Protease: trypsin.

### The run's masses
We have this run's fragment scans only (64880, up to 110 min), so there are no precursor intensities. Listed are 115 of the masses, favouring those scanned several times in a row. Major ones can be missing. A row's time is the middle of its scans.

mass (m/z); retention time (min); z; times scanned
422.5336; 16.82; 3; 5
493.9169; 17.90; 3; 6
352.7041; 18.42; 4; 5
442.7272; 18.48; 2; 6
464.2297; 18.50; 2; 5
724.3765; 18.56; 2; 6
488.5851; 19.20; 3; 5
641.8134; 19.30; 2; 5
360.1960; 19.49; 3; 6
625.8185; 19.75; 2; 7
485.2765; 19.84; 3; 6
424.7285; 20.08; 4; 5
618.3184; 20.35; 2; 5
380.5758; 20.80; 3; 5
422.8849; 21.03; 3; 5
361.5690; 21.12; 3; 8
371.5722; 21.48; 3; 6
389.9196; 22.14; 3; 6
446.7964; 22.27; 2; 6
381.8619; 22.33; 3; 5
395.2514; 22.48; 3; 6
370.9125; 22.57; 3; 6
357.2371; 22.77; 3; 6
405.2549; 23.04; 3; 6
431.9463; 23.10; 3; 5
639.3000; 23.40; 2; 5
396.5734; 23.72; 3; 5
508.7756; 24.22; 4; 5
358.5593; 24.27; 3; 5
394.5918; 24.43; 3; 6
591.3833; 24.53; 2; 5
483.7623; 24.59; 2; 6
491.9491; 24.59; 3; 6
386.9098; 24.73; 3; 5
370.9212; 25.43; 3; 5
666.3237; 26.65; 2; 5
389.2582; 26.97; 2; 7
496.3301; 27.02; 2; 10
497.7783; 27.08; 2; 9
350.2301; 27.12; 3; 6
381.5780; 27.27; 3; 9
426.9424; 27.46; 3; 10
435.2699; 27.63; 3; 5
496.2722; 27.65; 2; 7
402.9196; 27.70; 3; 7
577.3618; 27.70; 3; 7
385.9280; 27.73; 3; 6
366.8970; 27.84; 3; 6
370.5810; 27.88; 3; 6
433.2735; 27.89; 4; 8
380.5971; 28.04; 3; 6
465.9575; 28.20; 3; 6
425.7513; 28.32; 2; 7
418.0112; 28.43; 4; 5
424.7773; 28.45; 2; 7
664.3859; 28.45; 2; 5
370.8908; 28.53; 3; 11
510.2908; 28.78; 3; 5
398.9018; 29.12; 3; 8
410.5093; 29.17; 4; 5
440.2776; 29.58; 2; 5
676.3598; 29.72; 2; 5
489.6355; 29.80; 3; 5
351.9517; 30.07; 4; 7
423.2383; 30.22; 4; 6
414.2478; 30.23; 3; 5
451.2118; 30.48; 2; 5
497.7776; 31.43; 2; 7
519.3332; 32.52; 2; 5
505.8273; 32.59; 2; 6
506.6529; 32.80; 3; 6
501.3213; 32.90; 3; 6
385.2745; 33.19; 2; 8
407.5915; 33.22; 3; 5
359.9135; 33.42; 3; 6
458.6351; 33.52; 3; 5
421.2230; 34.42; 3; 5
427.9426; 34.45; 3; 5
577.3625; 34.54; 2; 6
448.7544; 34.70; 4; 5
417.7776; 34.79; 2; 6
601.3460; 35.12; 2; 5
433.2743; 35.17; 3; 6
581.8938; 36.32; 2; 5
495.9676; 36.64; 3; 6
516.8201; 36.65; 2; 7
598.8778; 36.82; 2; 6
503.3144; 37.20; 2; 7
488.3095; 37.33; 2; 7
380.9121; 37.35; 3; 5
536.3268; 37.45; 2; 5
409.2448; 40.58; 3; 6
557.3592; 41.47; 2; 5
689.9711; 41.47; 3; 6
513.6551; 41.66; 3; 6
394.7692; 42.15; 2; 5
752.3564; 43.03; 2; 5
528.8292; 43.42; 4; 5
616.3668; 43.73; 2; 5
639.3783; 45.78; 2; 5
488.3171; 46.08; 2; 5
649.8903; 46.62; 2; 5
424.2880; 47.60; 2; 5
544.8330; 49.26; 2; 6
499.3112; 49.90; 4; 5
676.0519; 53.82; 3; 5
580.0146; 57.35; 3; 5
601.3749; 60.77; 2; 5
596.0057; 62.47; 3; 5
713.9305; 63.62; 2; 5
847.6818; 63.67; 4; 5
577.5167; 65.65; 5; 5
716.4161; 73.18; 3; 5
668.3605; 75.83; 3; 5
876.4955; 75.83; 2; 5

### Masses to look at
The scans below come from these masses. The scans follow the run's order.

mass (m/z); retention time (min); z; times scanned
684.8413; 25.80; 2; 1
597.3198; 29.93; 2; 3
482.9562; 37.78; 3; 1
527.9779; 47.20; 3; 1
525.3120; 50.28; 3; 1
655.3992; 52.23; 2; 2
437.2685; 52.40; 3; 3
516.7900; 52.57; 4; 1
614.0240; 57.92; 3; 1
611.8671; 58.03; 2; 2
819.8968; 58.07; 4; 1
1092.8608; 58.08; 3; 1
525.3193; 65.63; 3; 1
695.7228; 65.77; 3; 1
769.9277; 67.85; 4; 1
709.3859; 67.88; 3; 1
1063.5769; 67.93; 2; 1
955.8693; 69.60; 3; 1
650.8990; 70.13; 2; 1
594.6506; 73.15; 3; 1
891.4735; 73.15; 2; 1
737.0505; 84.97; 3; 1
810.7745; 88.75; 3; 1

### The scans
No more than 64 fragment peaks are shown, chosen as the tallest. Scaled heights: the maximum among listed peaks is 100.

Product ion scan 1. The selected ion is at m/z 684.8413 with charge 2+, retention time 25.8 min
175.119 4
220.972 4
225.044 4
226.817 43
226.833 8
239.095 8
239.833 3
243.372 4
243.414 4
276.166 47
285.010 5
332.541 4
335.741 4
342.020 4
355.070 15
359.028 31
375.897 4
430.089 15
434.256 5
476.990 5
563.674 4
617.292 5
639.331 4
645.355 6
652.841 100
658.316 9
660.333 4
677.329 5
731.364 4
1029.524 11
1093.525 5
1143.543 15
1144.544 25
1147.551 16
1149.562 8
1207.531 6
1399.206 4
Proposed sequence: (tmtpro)-EGM(ox)APATDTR (99%)
What each peak is: 175.12 = y1, 276.17 = y2, 660.33 = y6, 731.36 = y7, 434.26 = b1, 1093.53 = b8, 645.36 = b4-CH4SO, 1029.52 = b8-CH4SO, 652.84 = precursor-CH4SO++

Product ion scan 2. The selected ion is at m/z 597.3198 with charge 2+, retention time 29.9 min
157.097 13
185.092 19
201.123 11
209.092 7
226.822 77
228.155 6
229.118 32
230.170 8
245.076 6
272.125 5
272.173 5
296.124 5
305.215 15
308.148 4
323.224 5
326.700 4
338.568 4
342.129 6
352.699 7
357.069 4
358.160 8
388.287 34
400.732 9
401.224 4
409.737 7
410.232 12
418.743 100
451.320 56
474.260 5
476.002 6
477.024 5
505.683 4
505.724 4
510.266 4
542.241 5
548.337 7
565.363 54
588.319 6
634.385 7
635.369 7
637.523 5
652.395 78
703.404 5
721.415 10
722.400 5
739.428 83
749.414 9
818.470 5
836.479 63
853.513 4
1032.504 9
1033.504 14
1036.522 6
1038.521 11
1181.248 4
Proposed sequence: LDEPSSNK(tmtpro) (99%)
What each peak is: 451.32 = y1, 565.36 = y2, 652.40 = y3, 739.43 = y4, 836.48 = y5, 418.74 = y5++, 229.12 = b2, 358.16 = b3, 542.24 = b5, 548.34 = y2-NH3, 634.39 = y3-H2O, 635.37 = y3-NH3, 721.42 = y4-H2O, 722.40 = y4-NH3, 818.47 = y5-H2O, 409.74 = y5-H2O++, 410.23 = y5-NH3++, 474.26 = y6-H2O++, 201.12 = a2, 588.32 = precursor-H2O++, 157.10 = internal-PS-CO, 185.09 = internal-PS, 245.08 = internal-DE, 272.13 = internal-PSS, 342.13 = internal-DEP, 305.22 = intact tag

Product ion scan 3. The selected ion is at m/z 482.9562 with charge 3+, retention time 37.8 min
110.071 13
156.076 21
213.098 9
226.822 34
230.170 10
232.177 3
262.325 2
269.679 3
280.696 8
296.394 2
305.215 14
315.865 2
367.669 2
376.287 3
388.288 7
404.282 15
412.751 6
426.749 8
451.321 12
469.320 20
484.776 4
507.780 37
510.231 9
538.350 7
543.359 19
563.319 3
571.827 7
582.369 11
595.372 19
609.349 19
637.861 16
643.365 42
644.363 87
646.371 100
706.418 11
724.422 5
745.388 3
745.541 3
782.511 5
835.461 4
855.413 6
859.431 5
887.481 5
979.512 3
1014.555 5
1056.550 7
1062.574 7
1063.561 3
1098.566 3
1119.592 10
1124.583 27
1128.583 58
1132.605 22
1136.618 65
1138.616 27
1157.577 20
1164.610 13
Proposed sequence: (tmtpro)-VRYEGSK(tmtpro) (90%)
What each peak is: 451.32 = y1, 538.35 = y2, 269.68 = y2++, 595.37 = y3, 724.42 = y4, 887.48 = y5, 404.28 = b1, 280.70 = b2++, 426.75 = b4++, 543.36 = b2-NH3, 706.42 = b3-NH3, 835.46 = b4-NH3, 979.51 = b6-NH3, 376.29 = a1, 305.22 = intact tag

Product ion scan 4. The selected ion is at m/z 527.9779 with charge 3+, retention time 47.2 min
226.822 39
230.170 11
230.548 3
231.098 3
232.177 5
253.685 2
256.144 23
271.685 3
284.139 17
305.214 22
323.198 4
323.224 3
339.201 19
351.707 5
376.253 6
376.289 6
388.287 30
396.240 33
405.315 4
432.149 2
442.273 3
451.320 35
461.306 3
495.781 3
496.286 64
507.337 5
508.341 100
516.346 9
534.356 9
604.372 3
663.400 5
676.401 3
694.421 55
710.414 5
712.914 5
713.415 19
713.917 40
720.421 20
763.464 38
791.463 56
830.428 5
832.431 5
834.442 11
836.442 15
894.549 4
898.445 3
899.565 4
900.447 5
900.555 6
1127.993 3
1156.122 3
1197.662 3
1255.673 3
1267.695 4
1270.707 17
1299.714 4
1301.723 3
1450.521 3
Proposed sequence: K(tmtpro)TEGAPWGK(tmtpro) (85%); else (tmtpro)-KTEGAPWGK(tmtpro) (10%)
The peaks do not settle the modification site.
What each peak is, assuming the first: 451.32 = y1, 508.34 = y2, 694.42 = y3, 534.36 = b2, 663.40 = b3, 720.42 = b4, 791.46 = b5, 339.20 = y3-NH3++, 516.35 = b2-H2O, 323.20 = b3-H2O++, 351.71 = b4-H2O++, 405.32 = a1, 763.46 = a5, 231.10 = internal-TE, 256.14 = internal-PW-CO, 284.14 = internal-PW, 305.21 = intact tag

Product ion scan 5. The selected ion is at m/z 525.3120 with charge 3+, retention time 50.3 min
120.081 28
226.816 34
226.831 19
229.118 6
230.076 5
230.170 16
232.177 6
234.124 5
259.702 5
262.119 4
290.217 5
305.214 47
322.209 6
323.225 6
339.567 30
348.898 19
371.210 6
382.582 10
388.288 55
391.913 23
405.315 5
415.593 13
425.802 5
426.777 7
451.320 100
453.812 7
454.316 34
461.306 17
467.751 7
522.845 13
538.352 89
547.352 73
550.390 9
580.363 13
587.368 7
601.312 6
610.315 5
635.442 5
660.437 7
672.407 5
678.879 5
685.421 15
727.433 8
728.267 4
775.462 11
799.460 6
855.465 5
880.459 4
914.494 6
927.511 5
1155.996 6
Proposed sequence: NK(tmtpro)LDNFSK(tmtpro) (99%)
What each peak is: 451.32 = y1, 538.35 = y2, 685.42 = y3, 799.46 = y4, 914.49 = y5, 547.35 = b2, 660.44 = b3, 775.46 = b4, 322.21 = b3-NH3++, 229.12 = internal-LD, 230.08 = internal-DN, 234.12 = internal-NF-CO, 262.12 = internal-NF, 120.08 = immonium F, 305.21 = intact tag

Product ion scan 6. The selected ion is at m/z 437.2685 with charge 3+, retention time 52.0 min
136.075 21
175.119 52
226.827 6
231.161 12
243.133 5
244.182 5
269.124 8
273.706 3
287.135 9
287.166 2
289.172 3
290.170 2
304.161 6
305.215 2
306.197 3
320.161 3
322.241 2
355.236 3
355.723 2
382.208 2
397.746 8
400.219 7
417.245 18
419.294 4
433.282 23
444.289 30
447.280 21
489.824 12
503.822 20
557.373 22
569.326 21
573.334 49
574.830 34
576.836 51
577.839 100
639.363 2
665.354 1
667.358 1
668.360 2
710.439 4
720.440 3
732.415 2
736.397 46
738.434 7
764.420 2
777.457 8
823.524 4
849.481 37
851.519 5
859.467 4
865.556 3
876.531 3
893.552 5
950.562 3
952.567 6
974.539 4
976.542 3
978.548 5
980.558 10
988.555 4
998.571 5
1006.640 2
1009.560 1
Proposed sequence: (tmtpro)-RIYGVLER (99%)
What each peak is: 175.12 = y1, 304.16 = y2, 417.25 = y3, 573.33 = y5, 736.40 = y6, 849.48 = y7, 231.16 = b1++, 397.75 = b4++, 893.55 = b5, 447.28 = b5++, 1006.64 = b6, 503.82 = b6++, 287.14 = y2-NH3, 400.22 = y3-NH3, 557.37 = b2-NH3, 720.44 = b3-NH3, 777.46 = b4-NH3, 876.53 = b5-NH3, 865.56 = a5, 243.13 = internal-LE, 320.16 = internal-YGV, 136.08 = immonium Y, 305.22 = intact tag

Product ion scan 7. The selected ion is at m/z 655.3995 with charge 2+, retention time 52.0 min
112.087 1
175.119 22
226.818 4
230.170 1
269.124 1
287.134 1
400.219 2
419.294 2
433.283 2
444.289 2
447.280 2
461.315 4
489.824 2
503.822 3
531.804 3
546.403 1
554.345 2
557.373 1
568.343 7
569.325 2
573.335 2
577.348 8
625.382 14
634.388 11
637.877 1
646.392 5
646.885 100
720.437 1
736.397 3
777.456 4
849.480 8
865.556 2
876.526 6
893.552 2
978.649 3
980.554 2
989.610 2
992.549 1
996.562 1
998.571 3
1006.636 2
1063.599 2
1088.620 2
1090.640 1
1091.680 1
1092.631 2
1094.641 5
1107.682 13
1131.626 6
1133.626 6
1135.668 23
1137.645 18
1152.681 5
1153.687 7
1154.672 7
Same neutral mass as scan 6, at another charge and at about the same time. Recurring here: that scan's b5, b5++, b6, b6++, y1, y5, y6 and y7.
Proposed sequence: (tmtpro)-RIYGVLER (99%)
What each peak is: 175.12 = y1, 573.34 = y5, 736.40 = y6, 849.48 = y7, 461.32 = b1, 893.55 = b5, 447.28 = b5++, 1006.64 = b6, 503.82 = b6++, 1135.67 = b7, 568.34 = b7++, 287.13 = y2-NH3, 400.22 = y3-NH3, 557.37 = b2-NH3, 720.44 = b3-NH3, 777.46 = b4-NH3, 876.53 = b5-NH3, 989.61 = b6-NH3, 546.40 = a2, 865.56 = a5, 1107.68 = a7, 646.39 = precursor-H2O++, 646.89 = precursor-NH3++, 112.09 = immonium R-NH3

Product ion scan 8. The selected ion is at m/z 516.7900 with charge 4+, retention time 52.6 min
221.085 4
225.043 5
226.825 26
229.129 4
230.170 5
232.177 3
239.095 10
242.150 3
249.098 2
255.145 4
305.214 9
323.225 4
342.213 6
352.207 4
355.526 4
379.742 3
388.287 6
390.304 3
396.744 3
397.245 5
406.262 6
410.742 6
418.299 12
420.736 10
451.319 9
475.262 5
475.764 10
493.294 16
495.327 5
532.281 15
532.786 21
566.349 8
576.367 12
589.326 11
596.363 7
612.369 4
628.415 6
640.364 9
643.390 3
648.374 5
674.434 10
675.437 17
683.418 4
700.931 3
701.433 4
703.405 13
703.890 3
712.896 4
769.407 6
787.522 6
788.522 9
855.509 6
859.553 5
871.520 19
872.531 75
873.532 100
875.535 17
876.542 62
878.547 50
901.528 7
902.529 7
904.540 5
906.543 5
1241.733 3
Proposed sequence: (tmtpro)-TSFETLQIHHDK(tmtpro) (99%)
What each peak is: 451.32 = y1, 566.35 = y2, 703.41 = y3, 352.21 = y3++, 420.74 = y4++, 648.37 = y8++, 712.90 = y9++, 406.26 = b1, 493.29 = b2, 640.36 = b3, 769.41 = b4, 703.89 = y9-H2O++, 612.37 = a3, 305.21 = intact tag
Likely also present: (tmtpro)-TGIVLAR, 2+, precursor 517.34. Ions: 576.37 = b3, 628.42 = y6, 675.44 = b4, 788.52 = b5, 859.55 = b6

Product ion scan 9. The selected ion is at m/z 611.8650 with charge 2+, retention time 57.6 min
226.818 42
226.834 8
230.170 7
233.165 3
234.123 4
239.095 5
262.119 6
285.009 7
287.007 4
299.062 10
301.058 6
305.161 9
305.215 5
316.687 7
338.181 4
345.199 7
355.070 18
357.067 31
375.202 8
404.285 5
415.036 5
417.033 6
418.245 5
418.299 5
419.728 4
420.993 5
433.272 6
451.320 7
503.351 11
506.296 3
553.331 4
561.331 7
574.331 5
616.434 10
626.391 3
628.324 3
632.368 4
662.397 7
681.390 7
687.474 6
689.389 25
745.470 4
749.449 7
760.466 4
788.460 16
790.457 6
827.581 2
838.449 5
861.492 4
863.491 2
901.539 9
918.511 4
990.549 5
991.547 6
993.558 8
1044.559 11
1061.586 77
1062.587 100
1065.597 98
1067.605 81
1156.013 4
Proposed sequence: (tmtpro)-GAQAGVLFR (90%)
What each peak is: 662.40 = y6, 790.46 = y7, 861.49 = y8, 433.27 = b2, 561.33 = b3, 632.37 = b4, 689.39 = b5, 788.46 = b6, 901.54 = b7, 305.16 = y2-NH3, 418.25 = y3-NH3, 574.33 = y5-NH3, 760.47 = a6, 305.22 = intact tag

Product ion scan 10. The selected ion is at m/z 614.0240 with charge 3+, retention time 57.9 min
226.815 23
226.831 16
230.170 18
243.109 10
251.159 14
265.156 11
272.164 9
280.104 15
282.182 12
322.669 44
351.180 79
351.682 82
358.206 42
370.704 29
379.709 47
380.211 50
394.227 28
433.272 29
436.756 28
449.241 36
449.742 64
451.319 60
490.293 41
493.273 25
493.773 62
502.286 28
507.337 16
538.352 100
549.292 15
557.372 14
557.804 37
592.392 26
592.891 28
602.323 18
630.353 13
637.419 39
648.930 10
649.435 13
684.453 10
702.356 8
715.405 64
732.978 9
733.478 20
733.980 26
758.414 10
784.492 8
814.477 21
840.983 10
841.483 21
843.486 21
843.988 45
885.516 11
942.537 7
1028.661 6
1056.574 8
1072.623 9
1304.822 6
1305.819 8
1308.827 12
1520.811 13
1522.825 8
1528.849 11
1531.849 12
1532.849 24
Proposed sequence: (tmtpro)-QGPQVAGNFVSK(tmtpro) (99%)
What each peak is: 451.32 = y1, 538.35 = y2, 637.42 = y3, 784.49 = y4, 433.27 = b1, 490.29 = b2, 715.41 = b4, 814.48 = b5, 885.52 = b6, 942.54 = b7, 1056.57 = b8, 243.11 = internal-AGN

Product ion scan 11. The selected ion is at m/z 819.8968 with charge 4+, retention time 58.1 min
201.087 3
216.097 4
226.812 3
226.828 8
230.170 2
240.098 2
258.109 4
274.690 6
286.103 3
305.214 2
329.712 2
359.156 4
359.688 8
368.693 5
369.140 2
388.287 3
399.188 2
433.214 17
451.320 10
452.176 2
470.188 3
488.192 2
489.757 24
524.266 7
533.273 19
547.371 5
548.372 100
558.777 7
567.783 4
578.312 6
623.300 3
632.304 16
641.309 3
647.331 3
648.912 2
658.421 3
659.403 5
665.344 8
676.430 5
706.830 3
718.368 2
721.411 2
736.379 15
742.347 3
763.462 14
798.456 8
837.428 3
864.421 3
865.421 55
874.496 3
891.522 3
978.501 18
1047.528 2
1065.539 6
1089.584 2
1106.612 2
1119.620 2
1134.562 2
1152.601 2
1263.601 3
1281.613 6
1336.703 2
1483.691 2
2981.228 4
Proposed sequence: (tmtpro)-SADSAEISSEMAAEGEATEQSQSQPK(tmtpro) (99%)
What each peak is: 451.32 = y1, 548.37 = y2, 274.69 = y2++, 676.43 = y3, 763.46 = y4, 891.52 = y5, 1106.61 = y7, 1336.70 = y9, 578.31 = b3, 665.34 = b4, 736.38 = b5, 865.42 = b6, 978.50 = b7, 1065.54 = b8, 1281.61 = b10, 1483.69 = b12, 658.42 = y3-H2O, 659.40 = y3-NH3, 874.50 = y5-NH3, 1089.58 = y7-NH3, 647.33 = b4-H2O, 718.37 = b5-H2O, 1047.53 = b8-H2O, 1134.56 = b9-H2O, 1263.60 = b10-H2O, 837.43 = a6, 201.09 = internal-AE, 216.10 = internal-QS, 240.10 = internal-EQ-H2O, 258.11 = internal-EQ, 359.16 = internal-TEQ, 305.21 = intact tag

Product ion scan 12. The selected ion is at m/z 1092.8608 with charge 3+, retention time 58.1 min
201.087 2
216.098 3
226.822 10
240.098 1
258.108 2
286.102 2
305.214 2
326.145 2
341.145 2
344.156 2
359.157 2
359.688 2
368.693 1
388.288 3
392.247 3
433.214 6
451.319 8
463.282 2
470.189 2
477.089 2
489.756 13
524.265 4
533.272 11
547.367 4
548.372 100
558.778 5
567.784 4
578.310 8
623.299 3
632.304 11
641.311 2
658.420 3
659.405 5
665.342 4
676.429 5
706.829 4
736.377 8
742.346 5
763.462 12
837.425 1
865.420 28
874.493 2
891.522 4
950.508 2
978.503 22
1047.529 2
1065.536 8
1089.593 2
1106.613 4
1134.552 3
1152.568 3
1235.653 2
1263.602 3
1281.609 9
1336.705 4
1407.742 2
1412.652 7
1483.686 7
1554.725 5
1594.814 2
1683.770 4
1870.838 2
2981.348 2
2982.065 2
The same neutral mass as scan 11, at another charge and at about the same time. Recurring here: that scan's b12, y1, y2, y3, y4, y5, y7 and y9.
Proposed sequence: (tmtpro)-SADSAEISSEMAAEGEATEQSQSQPK(tmtpro) (99%)
What each peak is: 451.32 = y1, 548.37 = y2, 676.43 = y3, 763.46 = y4, 891.52 = y5, 1106.61 = y7, 1235.65 = y8, 1336.71 = y9, 1407.74 = y10, 392.25 = b1, 463.28 = b2, 578.31 = b3, 665.34 = b4, 736.38 = b5, 865.42 = b6, 978.50 = b7, 1065.54 = b8, 1152.57 = b9, 1281.61 = b10, 1412.65 = b11, 1483.69 = b12, 1554.73 = b13, 1683.77 = b14, 658.42 = y3-H2O, 659.41 = y3-NH3, 874.49 = y5-NH3, 1089.59 = y7-NH3, 1047.53 = b8-H2O, 1134.55 = b9-H2O, 1263.60 = b10-H2O, 837.43 = a6, 950.51 = a7, 201.09 = internal-AE, 216.10 = internal-QS, 240.10 = internal-EQ-H2O, 258.11 = internal-EQ, 326.15 = internal-QSQ-H2O, 341.15 = internal-TEQ-H2O, 344.16 = internal-QSQ, 359.16 = internal-TEQ, 305.21 = intact tag

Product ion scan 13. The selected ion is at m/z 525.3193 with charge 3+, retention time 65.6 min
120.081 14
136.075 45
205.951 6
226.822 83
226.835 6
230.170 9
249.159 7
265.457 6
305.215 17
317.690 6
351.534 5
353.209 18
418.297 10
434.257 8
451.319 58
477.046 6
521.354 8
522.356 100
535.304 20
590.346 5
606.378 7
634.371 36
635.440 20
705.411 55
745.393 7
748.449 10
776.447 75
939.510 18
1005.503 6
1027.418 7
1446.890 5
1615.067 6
Proposed sequence: (tmtpro)-Q(deam)TVAAYIAK(tmtpro) (99%)
What each peak is: 451.32 = y1, 522.36 = y2, 635.44 = y3, 434.26 = b1, 535.30 = b2, 634.37 = b3, 705.41 = b4, 776.45 = b5, 939.51 = b6, 606.38 = a3, 748.45 = a5, 136.08 = immonium Y, 305.22 = intact tag

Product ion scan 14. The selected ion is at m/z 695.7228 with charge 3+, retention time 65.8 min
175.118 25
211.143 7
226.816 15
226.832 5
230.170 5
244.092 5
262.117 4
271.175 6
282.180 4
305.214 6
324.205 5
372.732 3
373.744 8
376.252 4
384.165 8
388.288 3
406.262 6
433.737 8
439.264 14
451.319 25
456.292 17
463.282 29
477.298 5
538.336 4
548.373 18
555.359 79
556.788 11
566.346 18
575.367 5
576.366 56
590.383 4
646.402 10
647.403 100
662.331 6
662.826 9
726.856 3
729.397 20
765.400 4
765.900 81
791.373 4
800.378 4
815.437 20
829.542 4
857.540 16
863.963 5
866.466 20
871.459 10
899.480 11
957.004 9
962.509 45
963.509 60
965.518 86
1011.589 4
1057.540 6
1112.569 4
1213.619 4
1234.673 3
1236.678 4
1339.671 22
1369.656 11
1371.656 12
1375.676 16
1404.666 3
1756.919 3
Proposed sequence: (tmtpro)-ATLRPGQWSNDVPALR (99%)
What each peak is: 175.12 = y1, 456.29 = y4, 555.36 = y5, 871.46 = y8, 1057.54 = y9, 1339.67 = y12, 376.25 = b1, 477.30 = b2, 590.38 = b3, 373.74 = b4++, 765.90 = b11++, 815.44 = b12++, 863.96 = b13++, 899.48 = b14++, 271.18 = y2-NH3, 439.26 = y4-NH3, 538.34 = y5-NH3, 1011.59 = b7-NH3, 282.18 = internal-PAL, 305.21 = intact tag

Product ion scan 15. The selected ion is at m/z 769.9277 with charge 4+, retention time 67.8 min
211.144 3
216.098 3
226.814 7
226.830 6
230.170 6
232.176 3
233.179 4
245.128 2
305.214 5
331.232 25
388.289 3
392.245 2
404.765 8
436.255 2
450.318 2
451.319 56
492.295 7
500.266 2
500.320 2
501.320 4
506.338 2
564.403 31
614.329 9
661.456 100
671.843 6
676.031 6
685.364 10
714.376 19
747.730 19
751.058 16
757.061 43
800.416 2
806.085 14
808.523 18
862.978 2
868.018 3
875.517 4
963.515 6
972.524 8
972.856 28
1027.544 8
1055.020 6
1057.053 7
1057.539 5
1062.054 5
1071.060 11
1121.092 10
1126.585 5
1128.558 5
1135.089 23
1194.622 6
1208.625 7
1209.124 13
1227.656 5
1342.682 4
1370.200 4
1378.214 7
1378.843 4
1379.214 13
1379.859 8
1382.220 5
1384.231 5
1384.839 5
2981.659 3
Proposed sequence: (tmtpro)-MK(tmtpro)DEDDRLLSNQSQFPLK(tmtpro) (99%)
What each peak is: 451.32 = y1, 564.40 = y2, 661.46 = y3, 331.23 = y3++, 808.52 = y4, 404.77 = y4++, 868.02 = y12++, 436.26 = b1, 492.30 = b3++, 1227.66 = b5, 614.33 = b5++, 1342.68 = b6, 671.84 = b6++, 500.27 = b7+++, 862.98 = b9++, 963.52 = b11++, 1027.54 = b12++, 685.36 = b12+++, 1071.06 = b13++, 714.38 = b13+++, 1135.09 = b14++, 757.06 = b14+++, 1208.63 = b15++, 806.09 = b15+++, 1062.05 = b13-H2O++, 1126.59 = b14-NH3++, 211.14 = internal-PL, 216.10 = internal-QS, 245.13 = internal-FP, 305.21 = intact tag, 1209.12 = b15++ M+1

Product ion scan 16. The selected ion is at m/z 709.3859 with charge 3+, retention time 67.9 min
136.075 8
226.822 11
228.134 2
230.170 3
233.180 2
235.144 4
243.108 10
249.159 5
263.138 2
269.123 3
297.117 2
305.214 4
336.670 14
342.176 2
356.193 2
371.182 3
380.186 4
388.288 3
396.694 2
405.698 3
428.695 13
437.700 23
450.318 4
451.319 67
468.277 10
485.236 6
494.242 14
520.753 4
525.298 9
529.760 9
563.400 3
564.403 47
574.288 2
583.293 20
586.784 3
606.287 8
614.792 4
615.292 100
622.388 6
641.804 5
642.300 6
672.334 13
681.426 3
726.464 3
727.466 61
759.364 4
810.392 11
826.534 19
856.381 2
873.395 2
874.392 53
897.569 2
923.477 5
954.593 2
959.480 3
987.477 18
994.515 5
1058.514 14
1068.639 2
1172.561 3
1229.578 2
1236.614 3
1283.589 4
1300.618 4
Proposed sequence: (tmtpro)-YGM(ox)SDLANGAVYIK(tmtpro) (99%)
What each peak is: 451.32 = y1, 564.40 = y2, 727.47 = y3, 826.53 = y4, 897.57 = y5, 954.59 = y6, 1068.64 = y7, 468.28 = b1, 525.30 = b2, 672.33 = b3, 759.36 = b4, 874.39 = b5, 987.48 = b6, 1058.51 = b7, 1172.56 = b8, 1229.58 = b9, 1300.62 = b10, 810.39 = b5-CH4SO, 856.38 = b5-H2O, 923.48 = b6-CH4SO, 994.52 = b7-CH4SO, 1236.61 = b10-CH4SO, 1283.59 = b10-NH3, 959.48 = a6, 228.13 = internal-GAV, 235.14 = internal-VY-CO, 243.11 = internal-ANG, 263.14 = internal-VY, 342.18 = internal-NGAV, 356.19 = internal-LANG, 136.08 = immonium Y, 305.21 = intact tag

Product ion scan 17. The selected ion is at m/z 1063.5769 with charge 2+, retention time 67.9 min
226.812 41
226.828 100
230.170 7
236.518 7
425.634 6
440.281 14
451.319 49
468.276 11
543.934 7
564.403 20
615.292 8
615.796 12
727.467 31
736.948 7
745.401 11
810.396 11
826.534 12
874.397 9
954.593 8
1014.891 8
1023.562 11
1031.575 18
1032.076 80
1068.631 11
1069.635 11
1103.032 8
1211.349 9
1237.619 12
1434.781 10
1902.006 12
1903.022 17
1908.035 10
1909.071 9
The same neutral mass as scan 16, in a different charge state and at about the same time. The peaks in common include scan 16's b1, b5, y1, y2, y3, y4, y6 and y7.
Proposed sequence: (tmtpro)-YGM(ox)SDLANGAVYIK(tmtpro) (99%)
What each peak is: 451.32 = y1, 564.40 = y2, 727.47 = y3, 826.53 = y4, 954.59 = y6, 1068.63 = y7, 468.28 = b1, 874.40 = b5, 810.40 = b5-CH4SO, 440.28 = a1, 1031.58 = precursor-CH4SO++, 1069.64 = y7 M+1

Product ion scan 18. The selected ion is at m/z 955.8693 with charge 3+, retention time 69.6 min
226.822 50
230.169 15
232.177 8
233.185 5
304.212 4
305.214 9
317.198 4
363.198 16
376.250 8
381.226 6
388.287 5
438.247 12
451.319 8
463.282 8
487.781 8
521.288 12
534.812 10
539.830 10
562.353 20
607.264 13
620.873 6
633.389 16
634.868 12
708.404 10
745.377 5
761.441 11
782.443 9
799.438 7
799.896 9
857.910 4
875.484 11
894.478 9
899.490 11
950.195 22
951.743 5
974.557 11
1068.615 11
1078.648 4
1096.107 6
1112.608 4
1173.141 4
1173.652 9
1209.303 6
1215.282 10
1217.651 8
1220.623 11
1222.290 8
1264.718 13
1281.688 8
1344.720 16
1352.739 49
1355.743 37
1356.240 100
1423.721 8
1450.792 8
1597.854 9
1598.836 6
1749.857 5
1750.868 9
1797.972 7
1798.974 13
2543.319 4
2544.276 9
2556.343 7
Proposed sequence: (tmtpro)-TDK(tmtpro)DSLFWGEQTIERK(tmtpro) (99%)
What each peak is: 451.32 = y1, 304.21 = y2++, 1078.65 = y6, 539.83 = y6++, 1264.72 = y8, 1450.79 = y9, 1597.85 = y10, 799.44 = y10++, 1797.97 = y12, 899.49 = y12++, 1173.14 = y14++, 782.44 = y14+++, 521.29 = b2, 1068.62 = b4, 534.81 = b4++, 634.87 = b6++, 708.40 = b7++, 894.48 = b10++, 950.20 = precursor-NH3+++, 305.21 = intact tag, 1173.65 = y14++ M+1, 1798.97 = y12 M+1

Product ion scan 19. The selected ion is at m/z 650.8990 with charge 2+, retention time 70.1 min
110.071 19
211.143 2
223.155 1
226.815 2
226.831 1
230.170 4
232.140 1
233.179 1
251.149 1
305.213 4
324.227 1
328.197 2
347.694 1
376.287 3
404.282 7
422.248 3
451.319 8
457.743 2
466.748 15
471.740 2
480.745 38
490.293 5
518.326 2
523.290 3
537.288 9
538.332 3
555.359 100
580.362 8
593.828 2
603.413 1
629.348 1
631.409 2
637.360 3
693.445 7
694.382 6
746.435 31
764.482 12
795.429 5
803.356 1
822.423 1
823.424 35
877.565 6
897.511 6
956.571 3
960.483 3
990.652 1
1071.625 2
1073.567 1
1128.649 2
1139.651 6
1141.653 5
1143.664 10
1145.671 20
Proposed sequence: (tmtpro)-VGGIDPLIGR (99%)
What each peak is: 232.14 = y2, 555.36 = y5, 897.51 = y9, 404.28 = b1, 518.33 = b3, 631.41 = b4, 746.44 = b5, 956.57 = b7, 328.20 = y3-NH3, 538.33 = y5-NH3, 376.29 = a1, 603.41 = a4, 324.23 = internal-PLI, 305.21 = intact tag
Likely also present: (tmtpro)-GQFGEHLIALEK(tmtpro), 3+, precursor 650.71. Ions: 451.32 = y1, 490.29 = b2, 580.36 = y2, 637.36 = b3, 693.45 = y3, 694.38 = b4, 764.48 = y4, 823.42 = b5, 877.57 = y5, 960.48 = b6, 990.65 = y6, 1073.57 = b7

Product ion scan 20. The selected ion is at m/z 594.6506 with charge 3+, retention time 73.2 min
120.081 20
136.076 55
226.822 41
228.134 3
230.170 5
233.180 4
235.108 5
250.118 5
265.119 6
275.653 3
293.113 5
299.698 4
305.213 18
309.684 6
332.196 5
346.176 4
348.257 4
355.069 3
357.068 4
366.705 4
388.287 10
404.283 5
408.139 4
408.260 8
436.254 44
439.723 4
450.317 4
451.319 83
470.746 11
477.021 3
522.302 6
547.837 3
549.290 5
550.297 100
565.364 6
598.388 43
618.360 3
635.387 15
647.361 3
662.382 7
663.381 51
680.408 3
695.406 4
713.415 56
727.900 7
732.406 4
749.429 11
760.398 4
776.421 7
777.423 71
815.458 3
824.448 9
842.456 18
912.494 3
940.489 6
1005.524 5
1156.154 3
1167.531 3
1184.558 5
Proposed sequence: (tmtpro)-MNLNYEDFK(tmtpro) (99%)
What each peak is: 451.32 = y1, 598.39 = y2, 299.70 = y2++, 713.42 = y3, 842.46 = y4, 1005.52 = y5, 436.25 = b1, 550.30 = b2, 663.38 = b3, 777.42 = b4, 940.49 = b5, 1184.56 = b7, 695.41 = y3-H2O, 824.45 = y4-H2O, 760.40 = b4-NH3, 1167.53 = b7-NH3, 408.26 = a1, 522.30 = a2, 635.39 = a3, 749.43 = a4, 912.49 = a5, 228.13 = internal-NL, 265.12 = internal-YE-CO, 293.11 = internal-YE, 408.14 = internal-YED, 120.08 = immonium F, 136.08 = immonium Y, 305.21 = intact tag

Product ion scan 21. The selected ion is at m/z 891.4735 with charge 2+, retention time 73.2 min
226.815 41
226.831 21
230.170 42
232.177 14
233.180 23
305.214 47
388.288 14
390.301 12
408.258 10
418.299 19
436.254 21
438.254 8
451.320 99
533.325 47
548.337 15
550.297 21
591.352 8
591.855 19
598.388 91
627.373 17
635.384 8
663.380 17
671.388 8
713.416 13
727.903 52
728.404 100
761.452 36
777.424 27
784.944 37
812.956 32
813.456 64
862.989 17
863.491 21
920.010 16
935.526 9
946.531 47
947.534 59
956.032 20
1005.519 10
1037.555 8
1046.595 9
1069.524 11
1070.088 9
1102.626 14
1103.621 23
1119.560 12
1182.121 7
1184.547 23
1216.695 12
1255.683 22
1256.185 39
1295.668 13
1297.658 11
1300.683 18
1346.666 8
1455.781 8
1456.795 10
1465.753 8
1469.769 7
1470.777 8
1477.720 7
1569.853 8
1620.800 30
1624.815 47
Same neutral mass as scan 20, in a different charge state and at about the same time. Shared peaks include scan 20's b2, b3, b4, b7, y1, y2, y3 and y5.
Proposed sequence: (tmtpro)-MNLNYEDFK(tmtpro) (99%)
What each peak is: 451.32 = y1, 598.39 = y2, 713.42 = y3, 1005.52 = y5, 1119.56 = y6, 436.25 = b1, 550.30 = b2, 663.38 = b3, 777.42 = b4, 1069.52 = b6, 1184.55 = b7, 408.26 = a1, 635.38 = a3, 305.21 = intact tag

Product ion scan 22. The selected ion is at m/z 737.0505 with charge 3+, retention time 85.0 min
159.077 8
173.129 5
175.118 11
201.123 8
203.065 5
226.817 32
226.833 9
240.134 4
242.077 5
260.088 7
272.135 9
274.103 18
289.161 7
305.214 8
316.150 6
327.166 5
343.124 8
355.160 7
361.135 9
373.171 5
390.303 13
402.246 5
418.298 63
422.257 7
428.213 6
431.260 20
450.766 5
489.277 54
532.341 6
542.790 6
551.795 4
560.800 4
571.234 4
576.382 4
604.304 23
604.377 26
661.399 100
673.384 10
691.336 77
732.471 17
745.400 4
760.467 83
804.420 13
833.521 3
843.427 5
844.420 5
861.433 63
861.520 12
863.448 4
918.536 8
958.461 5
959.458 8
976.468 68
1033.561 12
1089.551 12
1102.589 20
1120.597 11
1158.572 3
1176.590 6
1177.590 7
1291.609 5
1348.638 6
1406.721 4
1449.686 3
Proposed sequence: (tmtpro)-IWGVTGDSLN(deam)GLSDSLNR (99%)
What each peak is: 175.12 = y1, 289.16 = y2, 402.25 = y3, 489.28 = y4, 604.30 = y5, 691.34 = y6, 804.42 = y7, 976.47 = y9, 1089.55 = y10, 1176.59 = y11, 1291.61 = y12, 1348.64 = y13, 1449.69 = y14, 418.30 = b1, 604.38 = b2, 661.40 = b3, 760.47 = b4, 861.52 = b5, 918.54 = b6, 1033.56 = b7, 1120.60 = b8, 272.14 = y2-NH3, 843.43 = y8-H2O, 844.42 = y8-NH3, 958.46 = y9-H2O, 1158.57 = y11-H2O, 1102.59 = b8-H2O, 390.30 = a1, 576.38 = a2, 732.47 = a4, 833.52 = a5, 159.08 = internal-TG, 173.13 = internal-VT-CO, 201.12 = internal-VT, 203.07 = internal-DS, 242.08 = internal-GDS-H2O, 260.09 = internal-GDS, 274.10 = internal-TGD, 316.15 = internal-DSL, 361.14 = internal-TGDS, 373.17 = internal-VTGD, 305.21 = intact tag, 1177.59 = y11 M+1

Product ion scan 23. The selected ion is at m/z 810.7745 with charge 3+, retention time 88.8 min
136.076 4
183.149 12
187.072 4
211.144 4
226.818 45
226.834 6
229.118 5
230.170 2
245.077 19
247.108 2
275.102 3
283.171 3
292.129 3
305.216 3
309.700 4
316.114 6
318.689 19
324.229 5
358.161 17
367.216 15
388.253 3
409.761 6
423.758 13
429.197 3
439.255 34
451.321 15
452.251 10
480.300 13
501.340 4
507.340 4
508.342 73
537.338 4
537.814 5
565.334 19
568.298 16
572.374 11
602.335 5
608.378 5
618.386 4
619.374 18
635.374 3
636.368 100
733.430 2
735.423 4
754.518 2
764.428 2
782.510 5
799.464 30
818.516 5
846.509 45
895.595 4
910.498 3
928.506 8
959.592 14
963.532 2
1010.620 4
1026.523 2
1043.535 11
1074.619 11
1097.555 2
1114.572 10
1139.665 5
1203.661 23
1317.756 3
Proposed sequence: (tmtpro)-M(ox)IAPILDEIADEYQGK(tmtpro) (99%)
What each peak is: 451.32 = y1, 508.34 = y2, 799.46 = y4, 928.51 = y5, 1043.54 = y6, 1114.57 = y7, 452.25 = b1, 565.33 = b2, 636.37 = b3, 733.43 = b4, 846.51 = b5, 959.59 = b6, 1074.62 = b7, 1203.66 = b8, 618.39 = y3-H2O, 619.37 = y3-NH3, 910.50 = y5-H2O, 1097.56 = y7-NH3, 501.34 = b2-CH4SO, 572.37 = b3-CH4SO, 782.51 = b5-CH4SO, 895.60 = b6-CH4SO, 1010.62 = b7-CH4SO, 1139.67 = b8-CH4SO, 537.34 = a2, 608.38 = a3, 818.52 = a5, 183.15 = internal-PI-CO, 187.07 = internal-AD, 211.14 = internal-PI, 229.12 = internal-LD, 245.08 = internal-DE, 292.13 = internal-YQ, 316.11 = internal-ADE, 324.23 = internal-PIL, 358.16 = internal-LDE, 429.20 = internal-DEIA, 439.26 = internal-PILD, 568.30 = internal-PILDE, 136.08 = immonium Y, 305.22 = intact tag

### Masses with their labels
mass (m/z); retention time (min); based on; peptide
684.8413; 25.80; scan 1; (tmtpro)-EGM(ox)APATDTR
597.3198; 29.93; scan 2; LDEPSSNK(tmtpro)
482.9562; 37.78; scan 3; (tmtpro)-VRYEGSK(tmtpro)
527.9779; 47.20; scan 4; K(tmtpro)TEGAPWGK(tmtpro) (site uncertain)
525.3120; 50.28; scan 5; NK(tmtpro)LDNFSK(tmtpro)
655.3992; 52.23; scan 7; (tmtpro)-RIYGVLER
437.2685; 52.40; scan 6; (tmtpro)-RIYGVLER
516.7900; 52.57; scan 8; (tmtpro)-TSFETLQIHHDK(tmtpro)
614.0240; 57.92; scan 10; (tmtpro)-QGPQVAGNFVSK(tmtpro)
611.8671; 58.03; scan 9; (tmtpro)-GAQAGVLFR
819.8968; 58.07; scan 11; (tmtpro)-SADSAEISSEMAAEGEATEQSQSQPK(tmtpro)
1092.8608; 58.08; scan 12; (tmtpro)-SADSAEISSEMAAEGEATEQSQSQPK(tmtpro)
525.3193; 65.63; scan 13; (tmtpro)-Q(deam)TVAAYIAK(tmtpro)
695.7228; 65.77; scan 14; (tmtpro)-ATLRPGQWSNDVPALR
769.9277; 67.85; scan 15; (tmtpro)-MK(tmtpro)DEDDRLLSNQSQFPLK(tmtpro)
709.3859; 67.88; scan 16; (tmtpro)-YGM(ox)SDLANGAVYIK(tmtpro)
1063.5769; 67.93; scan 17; (tmtpro)-YGM(ox)SDLANGAVYIK(tmtpro)
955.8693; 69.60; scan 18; (tmtpro)-TDK(tmtpro)DSLFWGEQTIERK(tmtpro)
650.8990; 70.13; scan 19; (tmtpro)-VGGIDPLIGR
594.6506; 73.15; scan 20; (tmtpro)-MNLNYEDFK(tmtpro)
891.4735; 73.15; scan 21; (tmtpro)-MNLNYEDFK(tmtpro)
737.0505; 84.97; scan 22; (tmtpro)-IWGVTGDSLN(deam)GLSDSLNR
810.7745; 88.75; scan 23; (tmtpro)-M(ox)IAPILDEIADEYQGK(tmtpro)